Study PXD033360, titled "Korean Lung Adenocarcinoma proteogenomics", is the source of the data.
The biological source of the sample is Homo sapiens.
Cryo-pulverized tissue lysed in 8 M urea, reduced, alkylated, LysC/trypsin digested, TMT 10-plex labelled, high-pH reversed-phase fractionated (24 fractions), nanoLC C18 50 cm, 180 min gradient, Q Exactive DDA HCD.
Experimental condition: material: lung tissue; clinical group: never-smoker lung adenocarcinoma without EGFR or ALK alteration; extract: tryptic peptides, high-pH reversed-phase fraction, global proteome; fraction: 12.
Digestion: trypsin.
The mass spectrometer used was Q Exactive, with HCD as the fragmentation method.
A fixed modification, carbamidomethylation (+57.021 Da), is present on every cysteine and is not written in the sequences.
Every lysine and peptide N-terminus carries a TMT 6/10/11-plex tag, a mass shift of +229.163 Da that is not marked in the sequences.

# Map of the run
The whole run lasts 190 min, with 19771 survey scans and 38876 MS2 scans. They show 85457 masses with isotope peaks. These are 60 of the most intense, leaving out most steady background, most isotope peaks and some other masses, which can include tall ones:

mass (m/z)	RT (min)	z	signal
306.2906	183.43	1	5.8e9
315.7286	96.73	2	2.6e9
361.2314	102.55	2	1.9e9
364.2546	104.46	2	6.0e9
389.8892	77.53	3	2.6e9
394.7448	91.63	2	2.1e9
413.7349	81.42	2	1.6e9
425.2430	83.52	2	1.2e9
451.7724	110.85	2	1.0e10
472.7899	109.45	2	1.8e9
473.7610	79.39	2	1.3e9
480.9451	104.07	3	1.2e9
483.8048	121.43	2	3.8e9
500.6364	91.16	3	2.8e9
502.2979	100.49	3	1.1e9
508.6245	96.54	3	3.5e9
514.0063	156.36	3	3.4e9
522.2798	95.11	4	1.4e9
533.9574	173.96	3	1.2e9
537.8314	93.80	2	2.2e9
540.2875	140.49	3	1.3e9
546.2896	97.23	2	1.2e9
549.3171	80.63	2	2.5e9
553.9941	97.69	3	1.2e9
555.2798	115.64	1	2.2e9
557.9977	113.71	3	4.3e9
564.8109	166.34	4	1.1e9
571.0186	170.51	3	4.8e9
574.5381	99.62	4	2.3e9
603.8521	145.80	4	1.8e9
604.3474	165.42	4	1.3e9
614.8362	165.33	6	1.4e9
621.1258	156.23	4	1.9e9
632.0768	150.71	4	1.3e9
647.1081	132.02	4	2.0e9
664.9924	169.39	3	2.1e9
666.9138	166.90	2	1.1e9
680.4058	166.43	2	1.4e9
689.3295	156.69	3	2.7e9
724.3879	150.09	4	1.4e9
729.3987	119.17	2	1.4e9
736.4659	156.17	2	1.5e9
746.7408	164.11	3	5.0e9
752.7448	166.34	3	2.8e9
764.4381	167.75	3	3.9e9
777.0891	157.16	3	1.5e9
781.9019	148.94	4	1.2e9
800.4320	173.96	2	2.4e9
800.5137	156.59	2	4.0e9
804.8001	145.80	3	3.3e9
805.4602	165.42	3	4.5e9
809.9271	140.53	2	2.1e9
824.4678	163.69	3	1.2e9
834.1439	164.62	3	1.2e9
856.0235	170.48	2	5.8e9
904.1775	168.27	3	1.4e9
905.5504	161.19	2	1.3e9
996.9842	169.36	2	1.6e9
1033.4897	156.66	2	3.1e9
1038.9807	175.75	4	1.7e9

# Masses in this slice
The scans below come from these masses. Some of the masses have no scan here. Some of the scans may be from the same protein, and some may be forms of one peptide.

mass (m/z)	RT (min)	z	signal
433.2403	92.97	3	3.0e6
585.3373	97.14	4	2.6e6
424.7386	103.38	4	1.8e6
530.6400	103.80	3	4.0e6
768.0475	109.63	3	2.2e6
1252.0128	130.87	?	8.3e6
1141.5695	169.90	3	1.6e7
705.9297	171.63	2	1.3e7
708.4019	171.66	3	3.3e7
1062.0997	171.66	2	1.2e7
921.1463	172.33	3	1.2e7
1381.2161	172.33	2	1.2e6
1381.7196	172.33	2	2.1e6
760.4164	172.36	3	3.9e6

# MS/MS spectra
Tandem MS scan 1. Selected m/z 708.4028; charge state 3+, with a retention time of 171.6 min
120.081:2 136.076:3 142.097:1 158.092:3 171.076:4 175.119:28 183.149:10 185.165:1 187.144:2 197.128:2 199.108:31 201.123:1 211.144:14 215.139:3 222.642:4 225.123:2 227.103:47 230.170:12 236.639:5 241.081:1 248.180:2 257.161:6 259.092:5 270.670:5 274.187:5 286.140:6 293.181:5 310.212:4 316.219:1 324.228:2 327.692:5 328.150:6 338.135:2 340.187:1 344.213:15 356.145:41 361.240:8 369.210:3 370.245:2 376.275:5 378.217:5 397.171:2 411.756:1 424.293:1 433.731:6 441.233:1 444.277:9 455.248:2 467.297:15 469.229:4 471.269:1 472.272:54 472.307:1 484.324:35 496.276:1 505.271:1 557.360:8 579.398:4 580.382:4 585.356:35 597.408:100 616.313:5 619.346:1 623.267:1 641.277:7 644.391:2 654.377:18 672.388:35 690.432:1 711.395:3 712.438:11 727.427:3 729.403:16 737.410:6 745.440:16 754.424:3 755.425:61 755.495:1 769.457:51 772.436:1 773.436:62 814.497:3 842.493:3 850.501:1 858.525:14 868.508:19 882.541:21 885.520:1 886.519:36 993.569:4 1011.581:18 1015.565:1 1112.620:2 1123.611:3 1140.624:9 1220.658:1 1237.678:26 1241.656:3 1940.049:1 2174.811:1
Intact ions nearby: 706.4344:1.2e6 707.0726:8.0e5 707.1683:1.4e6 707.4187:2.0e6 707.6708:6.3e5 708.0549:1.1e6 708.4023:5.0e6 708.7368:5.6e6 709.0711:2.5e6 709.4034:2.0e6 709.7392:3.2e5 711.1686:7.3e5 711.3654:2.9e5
Proposed sequence: NQLSTLPEELGDLPLVR
ID confidence: 0.99
Lower-ranked matches: none found
Protein: Leucine-rich repeat and calponin homology domain-containing protein 4 (LRCH4, O75427)
Explained peaks: 158.09 (y1-NH3) | 175.12 (y1) | 183.15 (LP-CO internal) | 187.14 (TL-CO internal) | 197.13 (TL-H2O internal) | 199.11 (PE-CO internal) | 201.12 (LS internal) | 211.14 (LP internal) | 215.14 (TL internal) | 227.10 (PE internal) | 230.17 (cleaved tag) | 241.08 (EE-H2O internal) | 257.16 (y2-NH3) | 259.09 (EE internal) | 274.19 (y2) | 286.14 (LGD internal) | 310.21 (PLV internal) | 316.22 (a1) | 324.23 (LPL internal) | 338.14 (PEE-H2O internal) | 340.19 (LPE internal) | 344.21 (b1) | 356.15 (PEE internal) | 370.25 (y3-NH3) | 441.23 (TLPE internal) | 444.28 (a2) | 455.25 (b2-NH3) | 467.30 (y4-NH3) | 469.23 (LPEE internal) | 472.27 (b2) | 484.32 (y4) | 557.36 (a3) | 580.38 (y5-NH3) | 585.36 (b3) | 597.41 (y5) | 619.35 (y11 2+) | 641.28 (PEELGD internal) | 644.39 (a4) | 654.38 (b4-H2O) | 672.39 (b4) | 712.44 (y6) | 745.44 (a5) | 755.43 (b5-H2O) | 769.46 (y7) | 773.44 (b5) | 858.53 (a6) | 868.51 (b6-H2O) | 882.54 (y8) | 886.52 (b6) | 993.57 (y9-H2O) | 1011.58 (y9) | 1112.62 (b8) | 1140.62 (y10) | 1220.66 (y11-NH3) | 1237.68 (y11) | 1241.66 (b9)

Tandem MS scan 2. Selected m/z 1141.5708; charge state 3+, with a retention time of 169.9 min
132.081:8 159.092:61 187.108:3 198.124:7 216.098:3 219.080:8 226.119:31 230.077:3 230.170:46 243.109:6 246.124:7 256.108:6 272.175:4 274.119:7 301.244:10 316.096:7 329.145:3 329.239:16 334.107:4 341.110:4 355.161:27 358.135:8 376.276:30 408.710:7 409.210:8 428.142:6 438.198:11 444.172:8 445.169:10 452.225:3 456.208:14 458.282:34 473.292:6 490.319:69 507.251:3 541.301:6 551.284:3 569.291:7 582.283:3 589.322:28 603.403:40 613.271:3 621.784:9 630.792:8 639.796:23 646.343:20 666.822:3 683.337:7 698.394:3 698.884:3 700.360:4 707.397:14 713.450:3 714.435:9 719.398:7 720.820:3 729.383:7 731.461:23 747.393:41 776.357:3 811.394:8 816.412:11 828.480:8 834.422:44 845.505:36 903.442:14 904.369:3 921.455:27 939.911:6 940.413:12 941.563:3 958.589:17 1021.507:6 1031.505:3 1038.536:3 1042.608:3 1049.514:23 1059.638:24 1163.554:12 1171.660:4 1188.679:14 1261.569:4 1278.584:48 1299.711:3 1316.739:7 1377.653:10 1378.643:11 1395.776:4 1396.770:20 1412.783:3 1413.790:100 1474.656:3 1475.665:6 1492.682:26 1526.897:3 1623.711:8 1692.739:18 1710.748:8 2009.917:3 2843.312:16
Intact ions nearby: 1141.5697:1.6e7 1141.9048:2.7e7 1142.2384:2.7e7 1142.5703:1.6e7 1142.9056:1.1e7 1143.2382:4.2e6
Proposed sequence: VEMGTSSQNDVDMSWIPQETLNQINK
ID confidence: 0.99
Lower-ranked matches: none found
Protein: Translocon-associated protein subunit alpha (SSR1, P43307)
Explained peaks: 159.09 (imm W) | 198.12 (PQ-CO internal) | 216.10 (SQ internal) | 219.08 (MS internal) | 226.12 (PQ internal) | 230.08 (ND internal) | 230.17 (cleaved tag) | 243.11 (QN internal) | 246.12 (SW-CO internal) | 256.11 (SW-H2O internal) | 274.12 (SW internal) | 301.24 (a1) | 316.10 (DMS-H2O internal) | 329.15 (NDV internal) | 329.24 (b1) | 334.11 (DMS internal) | 355.16 (PQE internal) | 358.14 (QND internal) | 376.28 (y1) | 444.17 (NDVD internal) | 445.17 (SQND internal) | 456.21 (PQET internal) | 458.28 (b2) | 473.29 (y2-NH3) | 490.32 (y2) | 569.29 (PQETL internal) | 589.32 (b3) | 603.40 (y3) | 646.34 (b4) | 683.34 (PQETLN internal) | 698.39 (y10-H2O 2+) | 698.88 (y10-NH3 2+) | 707.40 (y10 2+) | 713.45 (y4-H2O) | 714.44 (y4-NH3) | 719.40 (a5) | 729.38 (b5-H2O) | 731.46 (y4) | 747.39 (b5) | 816.41 (b6-H2O) | 828.48 (y5-NH3) | 834.42 (b6) | 845.51 (y5) | 903.44 (b7-H2O) | 921.46 (b7) | 941.56 (y6-NH3) | 958.59 (y6) | 1031.51 (b8-H2O) | 1042.61 (y7-NH3) | 1049.51 (b8) | 1059.64 (y7) | 1163.55 (b9) | 1171.66 (y8-NH3) | 1188.68 (y8) | 1278.58 (b10) | 1299.71 (y9-NH3) | 1316.74 (y9) | 1377.65 (b11) | 1395.78 (y10-H2O) | 1396.77 (y10-NH3) | 1413.79 (y10) | 1474.66 (b12-H2O) | 1475.67 (b12-NH3) | 1492.68 (b12) | 1623.71 (b13) | 1692.74 (b14-H2O) | 1710.75 (b14) | 2009.92 (b16)

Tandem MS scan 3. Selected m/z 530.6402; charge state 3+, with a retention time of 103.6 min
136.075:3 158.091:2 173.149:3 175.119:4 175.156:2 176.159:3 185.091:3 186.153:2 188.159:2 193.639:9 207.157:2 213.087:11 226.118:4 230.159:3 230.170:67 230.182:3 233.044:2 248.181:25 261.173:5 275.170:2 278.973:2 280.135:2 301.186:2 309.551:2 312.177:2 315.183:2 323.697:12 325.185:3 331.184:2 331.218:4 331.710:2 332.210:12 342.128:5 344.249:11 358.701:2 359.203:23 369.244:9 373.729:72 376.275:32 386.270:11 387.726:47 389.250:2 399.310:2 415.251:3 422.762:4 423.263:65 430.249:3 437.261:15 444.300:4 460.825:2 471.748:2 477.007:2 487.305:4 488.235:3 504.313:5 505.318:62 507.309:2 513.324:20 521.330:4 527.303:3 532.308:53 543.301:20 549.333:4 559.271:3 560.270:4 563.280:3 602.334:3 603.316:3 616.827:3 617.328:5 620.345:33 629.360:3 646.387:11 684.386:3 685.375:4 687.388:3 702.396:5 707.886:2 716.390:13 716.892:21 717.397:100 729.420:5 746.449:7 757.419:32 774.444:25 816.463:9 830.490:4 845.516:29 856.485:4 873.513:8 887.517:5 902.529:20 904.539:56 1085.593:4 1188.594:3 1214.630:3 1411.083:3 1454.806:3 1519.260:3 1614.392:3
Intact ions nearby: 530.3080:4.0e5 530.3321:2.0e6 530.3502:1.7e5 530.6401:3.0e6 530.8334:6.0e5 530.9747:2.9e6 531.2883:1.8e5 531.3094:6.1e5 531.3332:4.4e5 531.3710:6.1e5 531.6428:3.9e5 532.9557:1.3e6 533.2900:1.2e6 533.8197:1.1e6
Proposed sequence: RYPQVPDEK
ID confidence: 0.99
Lower-ranked matches: none found
Protein: Leucine-rich repeat and calponin homology domain-containing protein 4 (LRCH4, O75427)
Explained peaks: 136.08 (imm Y) | 185.09 (PD-CO internal) | 193.64 (b1 2+) | 213.09 (PD internal) | 226.12 (PQ internal) | 230.17 (cleaved tag) | 275.17 (b2 2+) | 315.18 (b3-NH3 2+) | 323.70 (b3 2+) | 325.19 (PQV internal) | 342.13 (PDE internal) | 359.20 (y4 2+) | 376.28 (y1) | 386.27 (b1) | 387.73 (b4 2+) | 437.26 (b5 2+) | 487.31 (y2-H2O) | 505.32 (y2) | 532.31 (b2-NH3) | 543.30 (b7 2+) | 549.33 (b2) | 602.33 (y3-H2O) | 603.32 (y3-NH3) | 620.35 (y3) | 629.36 (b3-NH3) | 646.39 (b3) | 717.40 (y4) | 746.45 (a4) | 757.42 (b4-NH3) | 774.44 (b4) | 816.46 (y5) | 845.52 (a5) | 856.49 (b5-NH3) | 873.51 (b5) | 1085.59 (b7) | 1214.63 (b8)

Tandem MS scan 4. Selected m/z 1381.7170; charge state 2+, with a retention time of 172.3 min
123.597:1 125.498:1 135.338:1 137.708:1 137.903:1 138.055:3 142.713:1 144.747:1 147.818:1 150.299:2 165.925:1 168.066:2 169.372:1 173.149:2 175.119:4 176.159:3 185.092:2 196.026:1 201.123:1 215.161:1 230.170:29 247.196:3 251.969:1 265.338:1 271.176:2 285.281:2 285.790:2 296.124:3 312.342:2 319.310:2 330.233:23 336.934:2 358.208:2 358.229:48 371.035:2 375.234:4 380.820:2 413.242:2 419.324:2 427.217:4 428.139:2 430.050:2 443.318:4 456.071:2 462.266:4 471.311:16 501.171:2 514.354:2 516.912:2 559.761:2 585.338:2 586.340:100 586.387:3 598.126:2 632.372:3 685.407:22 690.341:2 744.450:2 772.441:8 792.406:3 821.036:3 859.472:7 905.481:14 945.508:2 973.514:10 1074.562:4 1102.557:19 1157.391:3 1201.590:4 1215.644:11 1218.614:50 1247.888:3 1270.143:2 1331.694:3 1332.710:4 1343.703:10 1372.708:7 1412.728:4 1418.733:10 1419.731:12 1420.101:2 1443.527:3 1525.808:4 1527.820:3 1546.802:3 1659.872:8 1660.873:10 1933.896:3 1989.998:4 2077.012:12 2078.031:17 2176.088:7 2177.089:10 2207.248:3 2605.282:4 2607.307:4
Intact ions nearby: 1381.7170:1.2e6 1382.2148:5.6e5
Proposed sequence: QLDVSSNELQSLPSELCGLSSLR picked at isotope +1
ID confidence: 0.99
Lower-ranked matches: none found
Protein: Leucine-rich repeat and calponin homology domain-containing protein 4 (LRCH4, O75427)
Explained peaks: 175.12 (y1) | 185.09 (PS internal) | 201.12 (SL internal) | 230.17 (cleaved tag) | 271.18 (y2-NH3) | 330.23 (a1) | 358.21 (y3-NH3) | 358.23 (b1) | 375.23 (y3) | 427.22 (LPSE internal) | 443.32 (a2) | 462.27 (y4) | 471.31 (b2) | 586.34 (b3) | 632.37 (y6) | 685.41 (b4) | 744.45 (a5) | 772.44 (b5) | 792.41 (y7) | 859.47 (b6) | 905.48 (y8) | 973.51 (b7) | 1074.56 (a8) | 1102.56 (b8) | 1201.59 (y11-NH3) | 1215.64 (b9) | 1218.61 (y11) | 1331.69 (y12) | 1343.70 (b10) | 1372.71 (p-NH3 2+) | 1412.73 (b11-H2O) | 1418.73 (y13) | 1419.73 (y13 iso1) | 1525.81 (b12-H2O) | 1659.87 (y15) | 1660.87 (y15 iso1) | 1990.00 (y18) | 2077.01 (y19) | 2078.03 (y19 iso1) | 2176.09 (y20) | 2177.09 (y20 iso1)

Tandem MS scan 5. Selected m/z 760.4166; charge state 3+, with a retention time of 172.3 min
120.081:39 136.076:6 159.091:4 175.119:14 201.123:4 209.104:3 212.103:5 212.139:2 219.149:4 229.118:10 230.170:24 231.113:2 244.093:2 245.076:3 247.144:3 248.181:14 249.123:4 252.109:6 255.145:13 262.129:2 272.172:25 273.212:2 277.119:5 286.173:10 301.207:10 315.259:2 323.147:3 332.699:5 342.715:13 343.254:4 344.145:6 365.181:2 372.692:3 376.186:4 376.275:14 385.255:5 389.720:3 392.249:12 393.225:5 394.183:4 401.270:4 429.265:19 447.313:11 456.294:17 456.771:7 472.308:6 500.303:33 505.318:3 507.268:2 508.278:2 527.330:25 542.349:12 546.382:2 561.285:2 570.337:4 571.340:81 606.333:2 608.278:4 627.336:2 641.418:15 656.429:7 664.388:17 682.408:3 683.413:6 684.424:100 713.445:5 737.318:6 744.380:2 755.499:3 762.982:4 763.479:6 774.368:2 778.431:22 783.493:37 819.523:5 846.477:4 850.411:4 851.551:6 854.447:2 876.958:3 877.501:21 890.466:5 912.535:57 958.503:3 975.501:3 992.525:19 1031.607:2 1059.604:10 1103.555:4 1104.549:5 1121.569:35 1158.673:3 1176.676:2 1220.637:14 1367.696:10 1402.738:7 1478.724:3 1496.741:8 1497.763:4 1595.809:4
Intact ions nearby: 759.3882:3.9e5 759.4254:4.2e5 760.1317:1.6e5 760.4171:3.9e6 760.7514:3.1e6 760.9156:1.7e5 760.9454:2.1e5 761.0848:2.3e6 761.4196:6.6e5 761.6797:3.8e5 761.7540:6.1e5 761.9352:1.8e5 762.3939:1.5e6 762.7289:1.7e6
Proposed sequence: AQAALVEFVEDVNHAAIPR
ID confidence: 0.99
Lower-ranked matches: none found
Protein: Paraneoplastic antigen-like protein 8B (PNMA8B, Q9ULN7)
Explained peaks: 120.08 (imm F) | 175.12 (y1) | 201.12 (VE-CO internal) | 209.10 (HA internal) | 219.15 (FV-CO internal) | 229.12 (VE internal) | 230.17 (cleaved tag) | 245.08 (ED internal) | 247.14 (FV internal) | 249.12 (EF-CO internal) | 252.11 (NH internal) | 255.15 (y2-NH3) | 272.17 (y2) | 273.21 (a1) | 277.12 (EF internal) | 301.21 (b1) | 323.15 (NHA internal) | 332.70 (y6 2+) | 344.15 (VED internal) | 376.19 (VEF internal) | 385.26 (y3) | 389.72 (y7 2+) | 393.23 (HAAI internal) | 394.18 (NHAA internal) | 401.27 (a2) | 429.27 (b2) | 456.29 (y4) | 472.31 (a3) | 500.30 (b3) | 527.33 (y5) | 561.29 (y10 2+) | 571.34 (b4) | 656.43 (a5) | 664.39 (y6) | 684.42 (b5) | 755.50 (a6) | 778.43 (y7) | 783.49 (b6) | 876.96 (b14 2+) | 877.50 (y8) | 890.47 (y16 2+) | 912.54 (b7) | 975.50 (y9-NH3) | 992.53 (y9) | 1031.61 (a8) | 1059.60 (b8) | 1103.56 (y10-H2O) | 1104.55 (y10-NH3) | 1121.57 (y10) | 1158.67 (b9) | 1220.64 (y11) | 1367.70 (y12) | 1402.74 (b11) | 1496.74 (y13) | 1595.81 (y14)

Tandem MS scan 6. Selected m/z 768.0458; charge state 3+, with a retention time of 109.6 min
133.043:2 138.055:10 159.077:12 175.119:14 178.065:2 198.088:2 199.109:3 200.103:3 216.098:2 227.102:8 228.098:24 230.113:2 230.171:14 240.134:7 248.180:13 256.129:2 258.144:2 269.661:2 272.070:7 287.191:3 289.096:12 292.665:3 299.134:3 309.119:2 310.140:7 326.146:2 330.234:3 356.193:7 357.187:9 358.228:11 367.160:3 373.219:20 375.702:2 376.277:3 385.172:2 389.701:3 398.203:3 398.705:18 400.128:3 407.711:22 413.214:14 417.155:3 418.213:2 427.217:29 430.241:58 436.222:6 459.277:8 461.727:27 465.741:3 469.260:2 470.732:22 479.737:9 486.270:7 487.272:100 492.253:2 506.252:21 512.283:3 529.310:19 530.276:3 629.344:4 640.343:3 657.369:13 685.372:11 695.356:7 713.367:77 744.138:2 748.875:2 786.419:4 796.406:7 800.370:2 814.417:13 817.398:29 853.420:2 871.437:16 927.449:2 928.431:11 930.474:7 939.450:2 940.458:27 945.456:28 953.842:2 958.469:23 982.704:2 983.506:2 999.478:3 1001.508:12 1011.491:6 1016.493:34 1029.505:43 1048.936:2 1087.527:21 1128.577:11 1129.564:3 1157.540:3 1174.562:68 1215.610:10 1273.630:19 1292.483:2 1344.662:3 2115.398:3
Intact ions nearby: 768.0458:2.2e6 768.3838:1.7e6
Proposed sequence: GAEPETGSAVSAAQCQVGPTR
ID confidence: 0.99
Lower-ranked matches: none found
Protein: Translation initiation factor eIF2B subunit delta (EIF2B4, Q9UI10)
Explained peaks: 133.04 (imm C(cam)) | 159.08 (TG internal) | 175.12 (y1) | 198.09 (GSA-H2O internal) | 199.11 (PT internal) | 200.10 (AQ internal) | 216.10 (GSA internal) | 227.10 (EP internal) | 230.11 (SAA internal) | 230.17 (cleaved tag) | 240.13 (SAV-H2O internal) | 256.13 (GPT internal) | 258.14 (SAV internal) | 287.19 (b1) | 289.10 (QC internal) | 330.23 (a2) | 356.19 (y3-NH3) | 358.23 (b2) | 373.22 (y3) | 385.17 (PETG internal) | 413.21 (y4-NH3) | 417.16 (QCQ internal) | 430.24 (y4) | 459.28 (a3) | 469.26 (b3-H2O) | 487.27 (b3) | 512.28 (y5-NH3) | 529.31 (y5) | 640.34 (y6-NH3) | 657.37 (y6) | 685.37 (a5) | 695.36 (b5-H2O) | 713.37 (b5) | 786.42 (a6) | 796.41 (b6-H2O) | 800.37 (y7-NH3) | 814.42 (b6) | 817.40 (y7) | 853.42 (b7-H2O) | 871.44 (b7) | 927.45 (y8-H2O) | 928.43 (y8-NH3) | 930.47 (a8) | 940.46 (b8-H2O) | 945.46 (y8) | 958.47 (b8) | 1001.51 (a9) | 1011.49 (b9-H2O) | 1016.49 (y9) | 1029.51 (b9) | 1087.53 (y10) | 1128.58 (b10) | 1157.54 (y11-NH3) | 1174.56 (y11) | 1215.61 (b11) | 1273.63 (y12) | 1344.66 (y13)

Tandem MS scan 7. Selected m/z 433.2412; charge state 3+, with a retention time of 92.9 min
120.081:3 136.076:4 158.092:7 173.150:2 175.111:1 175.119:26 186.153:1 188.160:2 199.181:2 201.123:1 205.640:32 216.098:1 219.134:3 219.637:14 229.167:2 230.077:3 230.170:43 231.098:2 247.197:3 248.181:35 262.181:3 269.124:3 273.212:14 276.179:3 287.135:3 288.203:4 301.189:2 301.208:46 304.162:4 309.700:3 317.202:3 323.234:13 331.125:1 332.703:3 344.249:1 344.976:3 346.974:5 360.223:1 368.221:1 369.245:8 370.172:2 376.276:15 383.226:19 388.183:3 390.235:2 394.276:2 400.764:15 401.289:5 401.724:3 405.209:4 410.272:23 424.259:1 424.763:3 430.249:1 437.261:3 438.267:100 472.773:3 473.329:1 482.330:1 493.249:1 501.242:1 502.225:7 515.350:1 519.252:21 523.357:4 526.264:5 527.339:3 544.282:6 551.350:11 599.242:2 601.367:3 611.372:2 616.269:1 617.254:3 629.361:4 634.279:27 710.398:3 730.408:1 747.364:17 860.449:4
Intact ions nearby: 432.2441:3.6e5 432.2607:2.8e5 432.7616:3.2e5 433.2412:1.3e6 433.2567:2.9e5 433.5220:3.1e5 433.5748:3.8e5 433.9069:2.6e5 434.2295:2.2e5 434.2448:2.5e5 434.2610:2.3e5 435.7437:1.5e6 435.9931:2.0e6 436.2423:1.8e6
Proposed sequence: AHLLDNTER
ID confidence: 0.99
Lower-ranked matches: none found
Protein: Vesicle transport through interaction with t-SNAREs homolog 1A (VTI1A, Q96AJ9)
Explained peaks: 158.09 (y1-NH3) | 175.12 (y1) | 216.10 (NT internal) | 219.64 (b2 2+) | 230.08 (DN internal) | 230.17 (cleaved tag) | 231.10 (TE internal) | 273.21 (a1) | 276.18 (b3 2+) | 287.14 (y2-NH3) | 301.21 (b1) | 304.16 (y2) | 331.13 (DNT internal) | 388.18 (y3-NH3) | 390.24 (b5 2+) | 405.21 (y3) | 410.27 (a2) | 438.27 (b2) | 501.24 (y4-H2O) | 502.23 (y4-NH3) | 519.25 (y4) | 523.36 (a3) | 551.35 (b3) | 616.27 (y5-H2O) | 617.25 (y5-NH3) | 634.28 (y5) | 747.36 (y6) | 860.45 (y7)

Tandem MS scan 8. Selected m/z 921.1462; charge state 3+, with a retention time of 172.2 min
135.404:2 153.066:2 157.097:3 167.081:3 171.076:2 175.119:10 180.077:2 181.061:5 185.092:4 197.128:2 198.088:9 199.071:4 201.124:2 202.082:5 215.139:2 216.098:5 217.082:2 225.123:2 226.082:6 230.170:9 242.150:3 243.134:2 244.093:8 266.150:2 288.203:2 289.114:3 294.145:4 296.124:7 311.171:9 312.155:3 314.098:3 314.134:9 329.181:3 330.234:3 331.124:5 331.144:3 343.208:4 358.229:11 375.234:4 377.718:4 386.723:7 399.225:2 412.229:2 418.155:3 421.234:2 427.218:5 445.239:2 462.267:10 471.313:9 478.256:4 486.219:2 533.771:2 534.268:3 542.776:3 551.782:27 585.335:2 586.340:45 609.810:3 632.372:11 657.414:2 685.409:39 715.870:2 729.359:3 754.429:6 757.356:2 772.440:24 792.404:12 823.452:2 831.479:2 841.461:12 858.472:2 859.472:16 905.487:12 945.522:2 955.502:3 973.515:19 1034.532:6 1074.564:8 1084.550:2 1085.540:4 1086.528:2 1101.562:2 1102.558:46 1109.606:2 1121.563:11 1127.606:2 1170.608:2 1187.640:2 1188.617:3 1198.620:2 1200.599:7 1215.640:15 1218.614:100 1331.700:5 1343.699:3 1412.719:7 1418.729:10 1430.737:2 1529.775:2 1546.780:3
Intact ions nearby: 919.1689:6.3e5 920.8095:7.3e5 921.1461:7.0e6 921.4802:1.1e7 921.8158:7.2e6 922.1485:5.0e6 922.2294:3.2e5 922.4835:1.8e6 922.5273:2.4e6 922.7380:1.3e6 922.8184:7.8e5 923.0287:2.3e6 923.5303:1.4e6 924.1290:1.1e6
Proposed sequence: QLDVSSNELQSLPSELCGLSSLR
ID confidence: 0.99
Lower-ranked matches: none found
Protein: Leucine-rich repeat and calponin homology domain-containing protein 4 (LRCH4, O75427)
Explained peaks: 157.10 (PS-CO internal) | 167.08 (PS-H2O internal) | 175.12 (y1) | 185.09 (PS internal) | 198.09 (QS-H2O internal) | 199.07 (SE-H2O internal) | 201.12 (SL internal) | 202.08 (SN internal) | 215.14 (EL-CO internal) | 216.10 (QS internal) | 217.08 (SE internal) | 225.12 (EL-H2O internal) | 226.08 (NE-H2O internal) | 230.17 (cleaved tag) | 242.15 (LQ internal) | 243.13 (EL internal) | 244.09 (NE internal) | 288.20 (y2) | 289.11 (SSN internal) | 296.12 (PSE-H2O internal) | 311.17 (LQS-H2O internal) | 314.13 (PSE internal) | 329.18 (LQS internal) | 330.23 (a1) | 331.12 (SNE internal) | 331.14 (LCG internal) | 358.23 (b1) | 375.23 (y3) | 418.16 (SSNE internal) | 427.22 (LPSE internal) | 445.24 (y4-NH3) | 462.27 (y4) | 471.31 (b2) | 586.34 (b3) | 609.81 (y11 2+) | 632.37 (y6) | 657.41 (a4) | 685.41 (b4) | 754.43 (b5-H2O) | 772.44 (b5) | 792.40 (y7) | 831.48 (a6) | 841.46 (b6-H2O) | 859.47 (b6) | 905.49 (y8) | 945.52 (a7) | 955.50 (b7-H2O) | 973.52 (b7) | 1034.53 (y9) | 1074.56 (a8) | 1084.55 (b8-H2O) | 1085.54 (b8-NH3) | 1102.56 (b8) | 1121.56 (y10) | 1187.64 (a9) | 1198.62 (b9-NH3) | 1200.60 (y11-H2O) | 1215.64 (b9) | 1218.61 (y11) | 1331.70 (y12) | 1343.70 (b10) | 1412.72 (b11-H2O) | 1418.73 (y13) | 1430.74 (b11) | 1529.78 (y14-NH3) | 1546.78 (y14)

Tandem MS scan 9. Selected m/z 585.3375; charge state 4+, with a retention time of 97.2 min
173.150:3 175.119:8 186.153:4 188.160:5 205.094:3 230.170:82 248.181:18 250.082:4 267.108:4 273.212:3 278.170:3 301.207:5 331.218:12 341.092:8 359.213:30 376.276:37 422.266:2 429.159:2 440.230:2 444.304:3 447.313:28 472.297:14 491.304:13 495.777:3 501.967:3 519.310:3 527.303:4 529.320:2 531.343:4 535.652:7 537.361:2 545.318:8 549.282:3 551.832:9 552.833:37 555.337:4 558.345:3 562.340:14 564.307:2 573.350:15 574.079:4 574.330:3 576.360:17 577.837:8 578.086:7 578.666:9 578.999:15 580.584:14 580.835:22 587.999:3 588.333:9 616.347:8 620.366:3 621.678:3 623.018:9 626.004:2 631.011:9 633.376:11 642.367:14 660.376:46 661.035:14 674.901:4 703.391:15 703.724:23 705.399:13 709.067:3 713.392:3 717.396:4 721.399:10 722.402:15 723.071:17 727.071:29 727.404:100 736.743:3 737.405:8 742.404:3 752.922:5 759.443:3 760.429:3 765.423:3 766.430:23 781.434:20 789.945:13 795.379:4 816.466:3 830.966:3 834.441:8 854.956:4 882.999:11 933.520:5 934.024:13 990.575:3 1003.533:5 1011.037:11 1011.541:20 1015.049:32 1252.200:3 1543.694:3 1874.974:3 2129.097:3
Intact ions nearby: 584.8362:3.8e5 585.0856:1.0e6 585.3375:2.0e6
Proposed sequence: EITSVGSSKREEEAK picked at isotope +1
ID confidence: 0.99
Lower-ranked matches: none found
Protein: Translation initiation factor eIF2B subunit delta (EIF2B4, Q9UI10)
Explained peaks: 230.17 (cleaved tag) | 331.22 (a1) | 359.21 (b1) | 376.28 (y1) | 444.30 (a2) | 447.31 (y2) | 472.30 (b2) | 495.78 (y6 2+) | 501.97 (b10 3+) | 555.34 (b3-H2O) | 558.35 (y3-H2O) | 573.35 (b3) | 576.36 (y3) | 580.58 (p-H2O 4+) | 580.84 (p-NH3 4+) | 588.00 (b12 3+) | 588.33 (b12 3+ iso1) | 631.01 (b13 3+) | 642.37 (b4-H2O) | 660.38 (b4) | 705.40 (y4) | 752.92 (y9-NH3 2+) | 759.44 (b5) | 781.43 (y10-NH3 2+) | 789.95 (y10 2+) | 816.47 (b6) | 830.97 (y11-NH3 2+) | 834.44 (y5) | 883.00 (y12 2+) | 933.52 (y13 2+) | 934.02 (y13 2+ iso1)

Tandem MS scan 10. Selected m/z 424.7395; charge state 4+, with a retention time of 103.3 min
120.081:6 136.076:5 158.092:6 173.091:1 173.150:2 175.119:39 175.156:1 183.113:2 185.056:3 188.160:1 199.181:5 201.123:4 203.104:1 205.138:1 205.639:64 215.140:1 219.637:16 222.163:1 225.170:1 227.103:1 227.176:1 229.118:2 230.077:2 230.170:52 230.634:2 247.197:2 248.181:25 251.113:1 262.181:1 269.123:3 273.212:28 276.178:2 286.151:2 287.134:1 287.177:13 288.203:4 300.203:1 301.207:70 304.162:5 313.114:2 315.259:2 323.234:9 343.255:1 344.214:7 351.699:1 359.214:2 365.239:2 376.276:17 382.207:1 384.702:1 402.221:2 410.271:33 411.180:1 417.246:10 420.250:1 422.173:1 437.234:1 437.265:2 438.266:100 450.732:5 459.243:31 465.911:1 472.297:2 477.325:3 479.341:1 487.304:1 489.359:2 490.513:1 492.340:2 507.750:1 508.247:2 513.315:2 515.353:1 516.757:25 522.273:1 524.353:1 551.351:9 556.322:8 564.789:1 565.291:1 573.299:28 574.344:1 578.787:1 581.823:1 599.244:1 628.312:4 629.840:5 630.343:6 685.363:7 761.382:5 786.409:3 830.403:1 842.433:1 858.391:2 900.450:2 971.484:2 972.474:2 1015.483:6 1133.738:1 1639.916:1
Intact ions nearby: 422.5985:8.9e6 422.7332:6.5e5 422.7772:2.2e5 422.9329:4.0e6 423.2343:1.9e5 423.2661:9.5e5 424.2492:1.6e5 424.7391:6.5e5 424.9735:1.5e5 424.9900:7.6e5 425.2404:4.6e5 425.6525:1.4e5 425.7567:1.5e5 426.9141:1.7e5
Relative to scan 7, this peptide measures about 398.23 Da heavier. Shared peaks include scan 7's b1, b2, b2 2+, b3, b3 2+, y1 and y2.
Proposed sequence: AHLLDNTERLER
ID confidence: 0.99
Lower-ranked matches: none found
Protein: Vesicle transport through interaction with t-SNAREs homolog 1A (VTI1A, Q96AJ9)
Explained peaks: 158.09 (y1-NH3) | 175.12 (y1) | 199.18 (LL-CO internal) | 201.12 (LD-CO internal) | 219.64 (b2 2+) | 227.18 (LL internal) | 229.12 (LD internal) | 230.08 (DN internal) | 230.17 (cleaved tag) | 273.21 (a1) | 276.18 (b3 2+) | 286.15 (y2-H2O) | 287.13 (y2-NH3) | 287.18 (y4 2+) | 301.21 (b1) | 304.16 (y2) | 351.70 (y5 2+) | 402.22 (y6 2+) | 410.27 (a2) | 417.25 (y3) | 438.27 (b2) | 450.73 (y7-NH3 2+) | 459.24 (y7 2+) | 465.91 (y11 3+) | 507.75 (y8-H2O 2+) | 508.25 (y8-NH3 2+) | 516.76 (y8 2+) | 551.35 (b3) | 556.32 (y4-NH3) | 564.79 (y9-NH3 2+) | 565.29 (y9-NH3 2+ iso1) | 573.30 (y9 2+) | 629.84 (y10 2+) | 630.34 (y10 2+ iso1) | 685.36 (y5-NH3) | 786.41 (y6-NH3) | 900.45 (y7-NH3) | 1015.48 (y8-NH3)

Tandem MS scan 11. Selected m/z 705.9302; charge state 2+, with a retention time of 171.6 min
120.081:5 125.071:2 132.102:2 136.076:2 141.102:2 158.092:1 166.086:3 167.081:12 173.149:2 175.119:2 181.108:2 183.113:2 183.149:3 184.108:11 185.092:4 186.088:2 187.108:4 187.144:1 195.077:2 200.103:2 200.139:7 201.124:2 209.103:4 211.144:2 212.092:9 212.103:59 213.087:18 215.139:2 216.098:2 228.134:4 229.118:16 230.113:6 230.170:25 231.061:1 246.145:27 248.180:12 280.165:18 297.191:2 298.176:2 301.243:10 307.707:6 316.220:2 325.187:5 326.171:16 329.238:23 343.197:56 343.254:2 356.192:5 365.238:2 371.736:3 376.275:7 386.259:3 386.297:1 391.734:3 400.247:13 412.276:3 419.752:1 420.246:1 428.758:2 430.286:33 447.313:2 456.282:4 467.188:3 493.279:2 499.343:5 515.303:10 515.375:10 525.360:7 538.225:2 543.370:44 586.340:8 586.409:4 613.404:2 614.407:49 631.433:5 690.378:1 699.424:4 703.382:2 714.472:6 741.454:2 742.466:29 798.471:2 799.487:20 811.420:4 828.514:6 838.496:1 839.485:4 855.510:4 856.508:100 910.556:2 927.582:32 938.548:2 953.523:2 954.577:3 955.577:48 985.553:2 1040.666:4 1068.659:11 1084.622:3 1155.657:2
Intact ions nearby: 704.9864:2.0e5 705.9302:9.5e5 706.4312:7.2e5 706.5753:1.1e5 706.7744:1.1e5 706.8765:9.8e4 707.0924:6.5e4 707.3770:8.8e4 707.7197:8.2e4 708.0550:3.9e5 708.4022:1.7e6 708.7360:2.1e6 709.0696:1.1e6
Proposed sequence: VTIAQGGVLPNI
ID confidence: 0.99
Lower-ranked matches: none found
Protein: Histone H2AX (H2AX, P16104) (or a close relative)
Explained peaks: 132.10 (y1) | 158.09 (QG-CO internal) | 183.15 (LP-CO internal) | 184.11 (PN-CO internal) | 186.09 (QG internal) | 187.14 (TI-CO internal) | 200.10 (AQ internal) | 211.14 (LP internal) | 212.10 (PN internal) | 215.14 (TI internal) | 228.13 (y2-H2O) | 229.12 (y2-NH3) | 230.17 (cleaved tag) | 246.15 (y2) | 301.24 (a1) | 325.19 (y3-H2O) | 326.17 (y3-NH3) | 329.24 (b1) | 343.20 (y3) | 412.28 (b2-H2O) | 430.29 (b2) | 456.28 (y4) | 515.38 (a3) | 525.36 (b3-H2O) | 543.37 (b3) | 586.41 (a4) | 614.41 (b4) | 714.47 (a5) | 742.47 (b5) | 799.49 (b6) | 828.51 (a7) | 838.50 (b7-H2O) | 839.49 (b7-NH3) | 856.51 (b7) | 927.58 (a8) | 938.55 (b8-NH3) | 955.58 (b8) | 1040.67 (a9) | 1068.66 (b9)

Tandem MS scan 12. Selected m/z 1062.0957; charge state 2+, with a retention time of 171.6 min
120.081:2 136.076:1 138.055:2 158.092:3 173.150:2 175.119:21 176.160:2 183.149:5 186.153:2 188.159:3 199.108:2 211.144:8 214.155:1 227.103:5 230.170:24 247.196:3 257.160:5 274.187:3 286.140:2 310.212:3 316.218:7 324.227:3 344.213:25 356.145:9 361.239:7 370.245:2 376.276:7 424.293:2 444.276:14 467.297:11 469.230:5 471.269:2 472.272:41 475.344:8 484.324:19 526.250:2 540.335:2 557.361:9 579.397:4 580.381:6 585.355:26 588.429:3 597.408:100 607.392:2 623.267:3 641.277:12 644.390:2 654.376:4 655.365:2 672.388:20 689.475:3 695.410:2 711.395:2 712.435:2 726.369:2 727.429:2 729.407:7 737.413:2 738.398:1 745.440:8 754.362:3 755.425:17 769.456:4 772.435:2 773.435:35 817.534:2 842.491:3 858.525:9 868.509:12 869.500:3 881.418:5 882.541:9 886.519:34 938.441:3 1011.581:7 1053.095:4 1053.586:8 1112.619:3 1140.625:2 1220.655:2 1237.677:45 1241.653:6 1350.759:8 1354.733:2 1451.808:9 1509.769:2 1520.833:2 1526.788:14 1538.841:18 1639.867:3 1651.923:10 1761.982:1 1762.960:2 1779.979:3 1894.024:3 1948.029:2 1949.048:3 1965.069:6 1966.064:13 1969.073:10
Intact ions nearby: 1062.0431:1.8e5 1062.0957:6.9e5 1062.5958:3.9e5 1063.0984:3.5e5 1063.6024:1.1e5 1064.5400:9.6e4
The same neutral mass as scan 1, in a different charge state and at about the same time. The peaks in common include that scan's y4, y5, y6, y7, y8, y9, y10 and y11.
Proposed sequence: NQLSTLPEELGDLPLVR
ID confidence: 0.99
Lower-ranked matches: none found
Protein: Leucine-rich repeat and calponin homology domain-containing protein 4 (LRCH4, O75427)
Explained peaks: 158.09 (y1-NH3) | 175.12 (y1) | 183.15 (LP-CO internal) | 199.11 (PE-CO internal) | 211.14 (LP internal) | 227.10 (PE internal) | 230.17 (cleaved tag) | 257.16 (y2-NH3) | 274.19 (y2) | 286.14 (LGD internal) | 310.21 (PLV internal) | 316.22 (a1) | 324.23 (LPL internal) | 344.21 (b1) | 356.15 (PEE internal) | 370.25 (y3-NH3) | 444.28 (a2) | 467.30 (y4-NH3) | 469.23 (LPEE internal) | 472.27 (b2) | 484.32 (y4) | 526.25 (PEELG internal) | 557.36 (a3) | 580.38 (y5-NH3) | 585.36 (b3) | 597.41 (y5) | 641.28 (PEELGD internal) | 644.39 (a4) | 654.38 (b4-H2O) | 655.37 (b4-NH3) | 672.39 (b4) | 695.41 (y6-NH3) | 712.44 (y6) | 745.44 (a5) | 755.43 (b5-H2O) | 769.46 (y7) | 773.44 (b5) | 858.53 (a6) | 868.51 (b6-H2O) | 869.50 (b6-NH3) | 882.54 (y8) | 886.52 (b6) | 1011.58 (y9) | 1053.10 (p-H2O 2+) | 1053.59 (p-NH3 2+) | 1112.62 (b8) | 1140.63 (y10) | 1220.66 (y11-NH3) | 1237.68 (y11) | 1241.65 (b9) | 1350.76 (y12) | 1354.73 (b10) | 1451.81 (y13) | 1509.77 (b12-NH3) | 1520.83 (y14-H2O) | 1526.79 (b12) | 1538.84 (y14) | 1639.87 (b13) | 1651.92 (y15) | 1761.98 (y16-H2O) | 1762.96 (y16-NH3) | 1779.98 (y16)

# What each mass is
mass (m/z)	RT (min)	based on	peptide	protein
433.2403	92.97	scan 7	AHLLDNTER	VTI1A
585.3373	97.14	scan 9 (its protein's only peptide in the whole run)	EITSVGSSKREEEAK picked at isotope +1	EIF2B4 (rests on one peptide)
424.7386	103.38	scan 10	AHLLDNTERLER	VTI1A
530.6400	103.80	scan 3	RYPQVPDEK	LRCH4
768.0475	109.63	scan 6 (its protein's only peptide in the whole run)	GAEPETGSAVSAAQCQVGPTR	EIF2B4 (rests on one peptide)
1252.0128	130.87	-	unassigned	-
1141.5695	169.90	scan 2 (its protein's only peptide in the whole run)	VEMGTSSQNDVDMSWIPQETLNQINK	SSR1 (rests on one peptide)
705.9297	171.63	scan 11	VTIAQGGVLPNI	H2AX (or a close relative)
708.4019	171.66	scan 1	NQLSTLPEELGDLPLVR	LRCH4
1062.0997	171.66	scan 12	NQLSTLPEELGDLPLVR	LRCH4
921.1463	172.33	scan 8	QLDVSSNELQSLPSELCGLSSLR	LRCH4
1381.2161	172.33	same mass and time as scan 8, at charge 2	QLDVSSNELQSLPSELCGLSSLR	LRCH4
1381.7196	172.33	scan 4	QLDVSSNELQSLPSELCGLSSLR picked at isotope +1	LRCH4
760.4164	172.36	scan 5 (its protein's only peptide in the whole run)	AQAALVEFVEDVNHAAIPR	PNMA8B (rests on one peptide)

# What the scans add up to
- Scans 1, 3, 4, 8 and 12: 3 peptides of Leucine-rich repeat and calponin homology domain-containing protein 4 (LRCH4, O75427). These scans cover residues 163-185, 192-208 and 530-538 of its 683 residues.
- Scans 6 and 9: 2 peptides of Translation initiation factor eIF2B subunit delta (EIF2B4, Q9UI10). These scans cover residues 55-75 and 283-297 of its 523 residues.
- Scans 7 and 10: 2 peptides of Vesicle transport through interaction with t-SNAREs homolog 1A (VTI1A, Q96AJ9). These scans cover residues 116-127 of its 217 residues.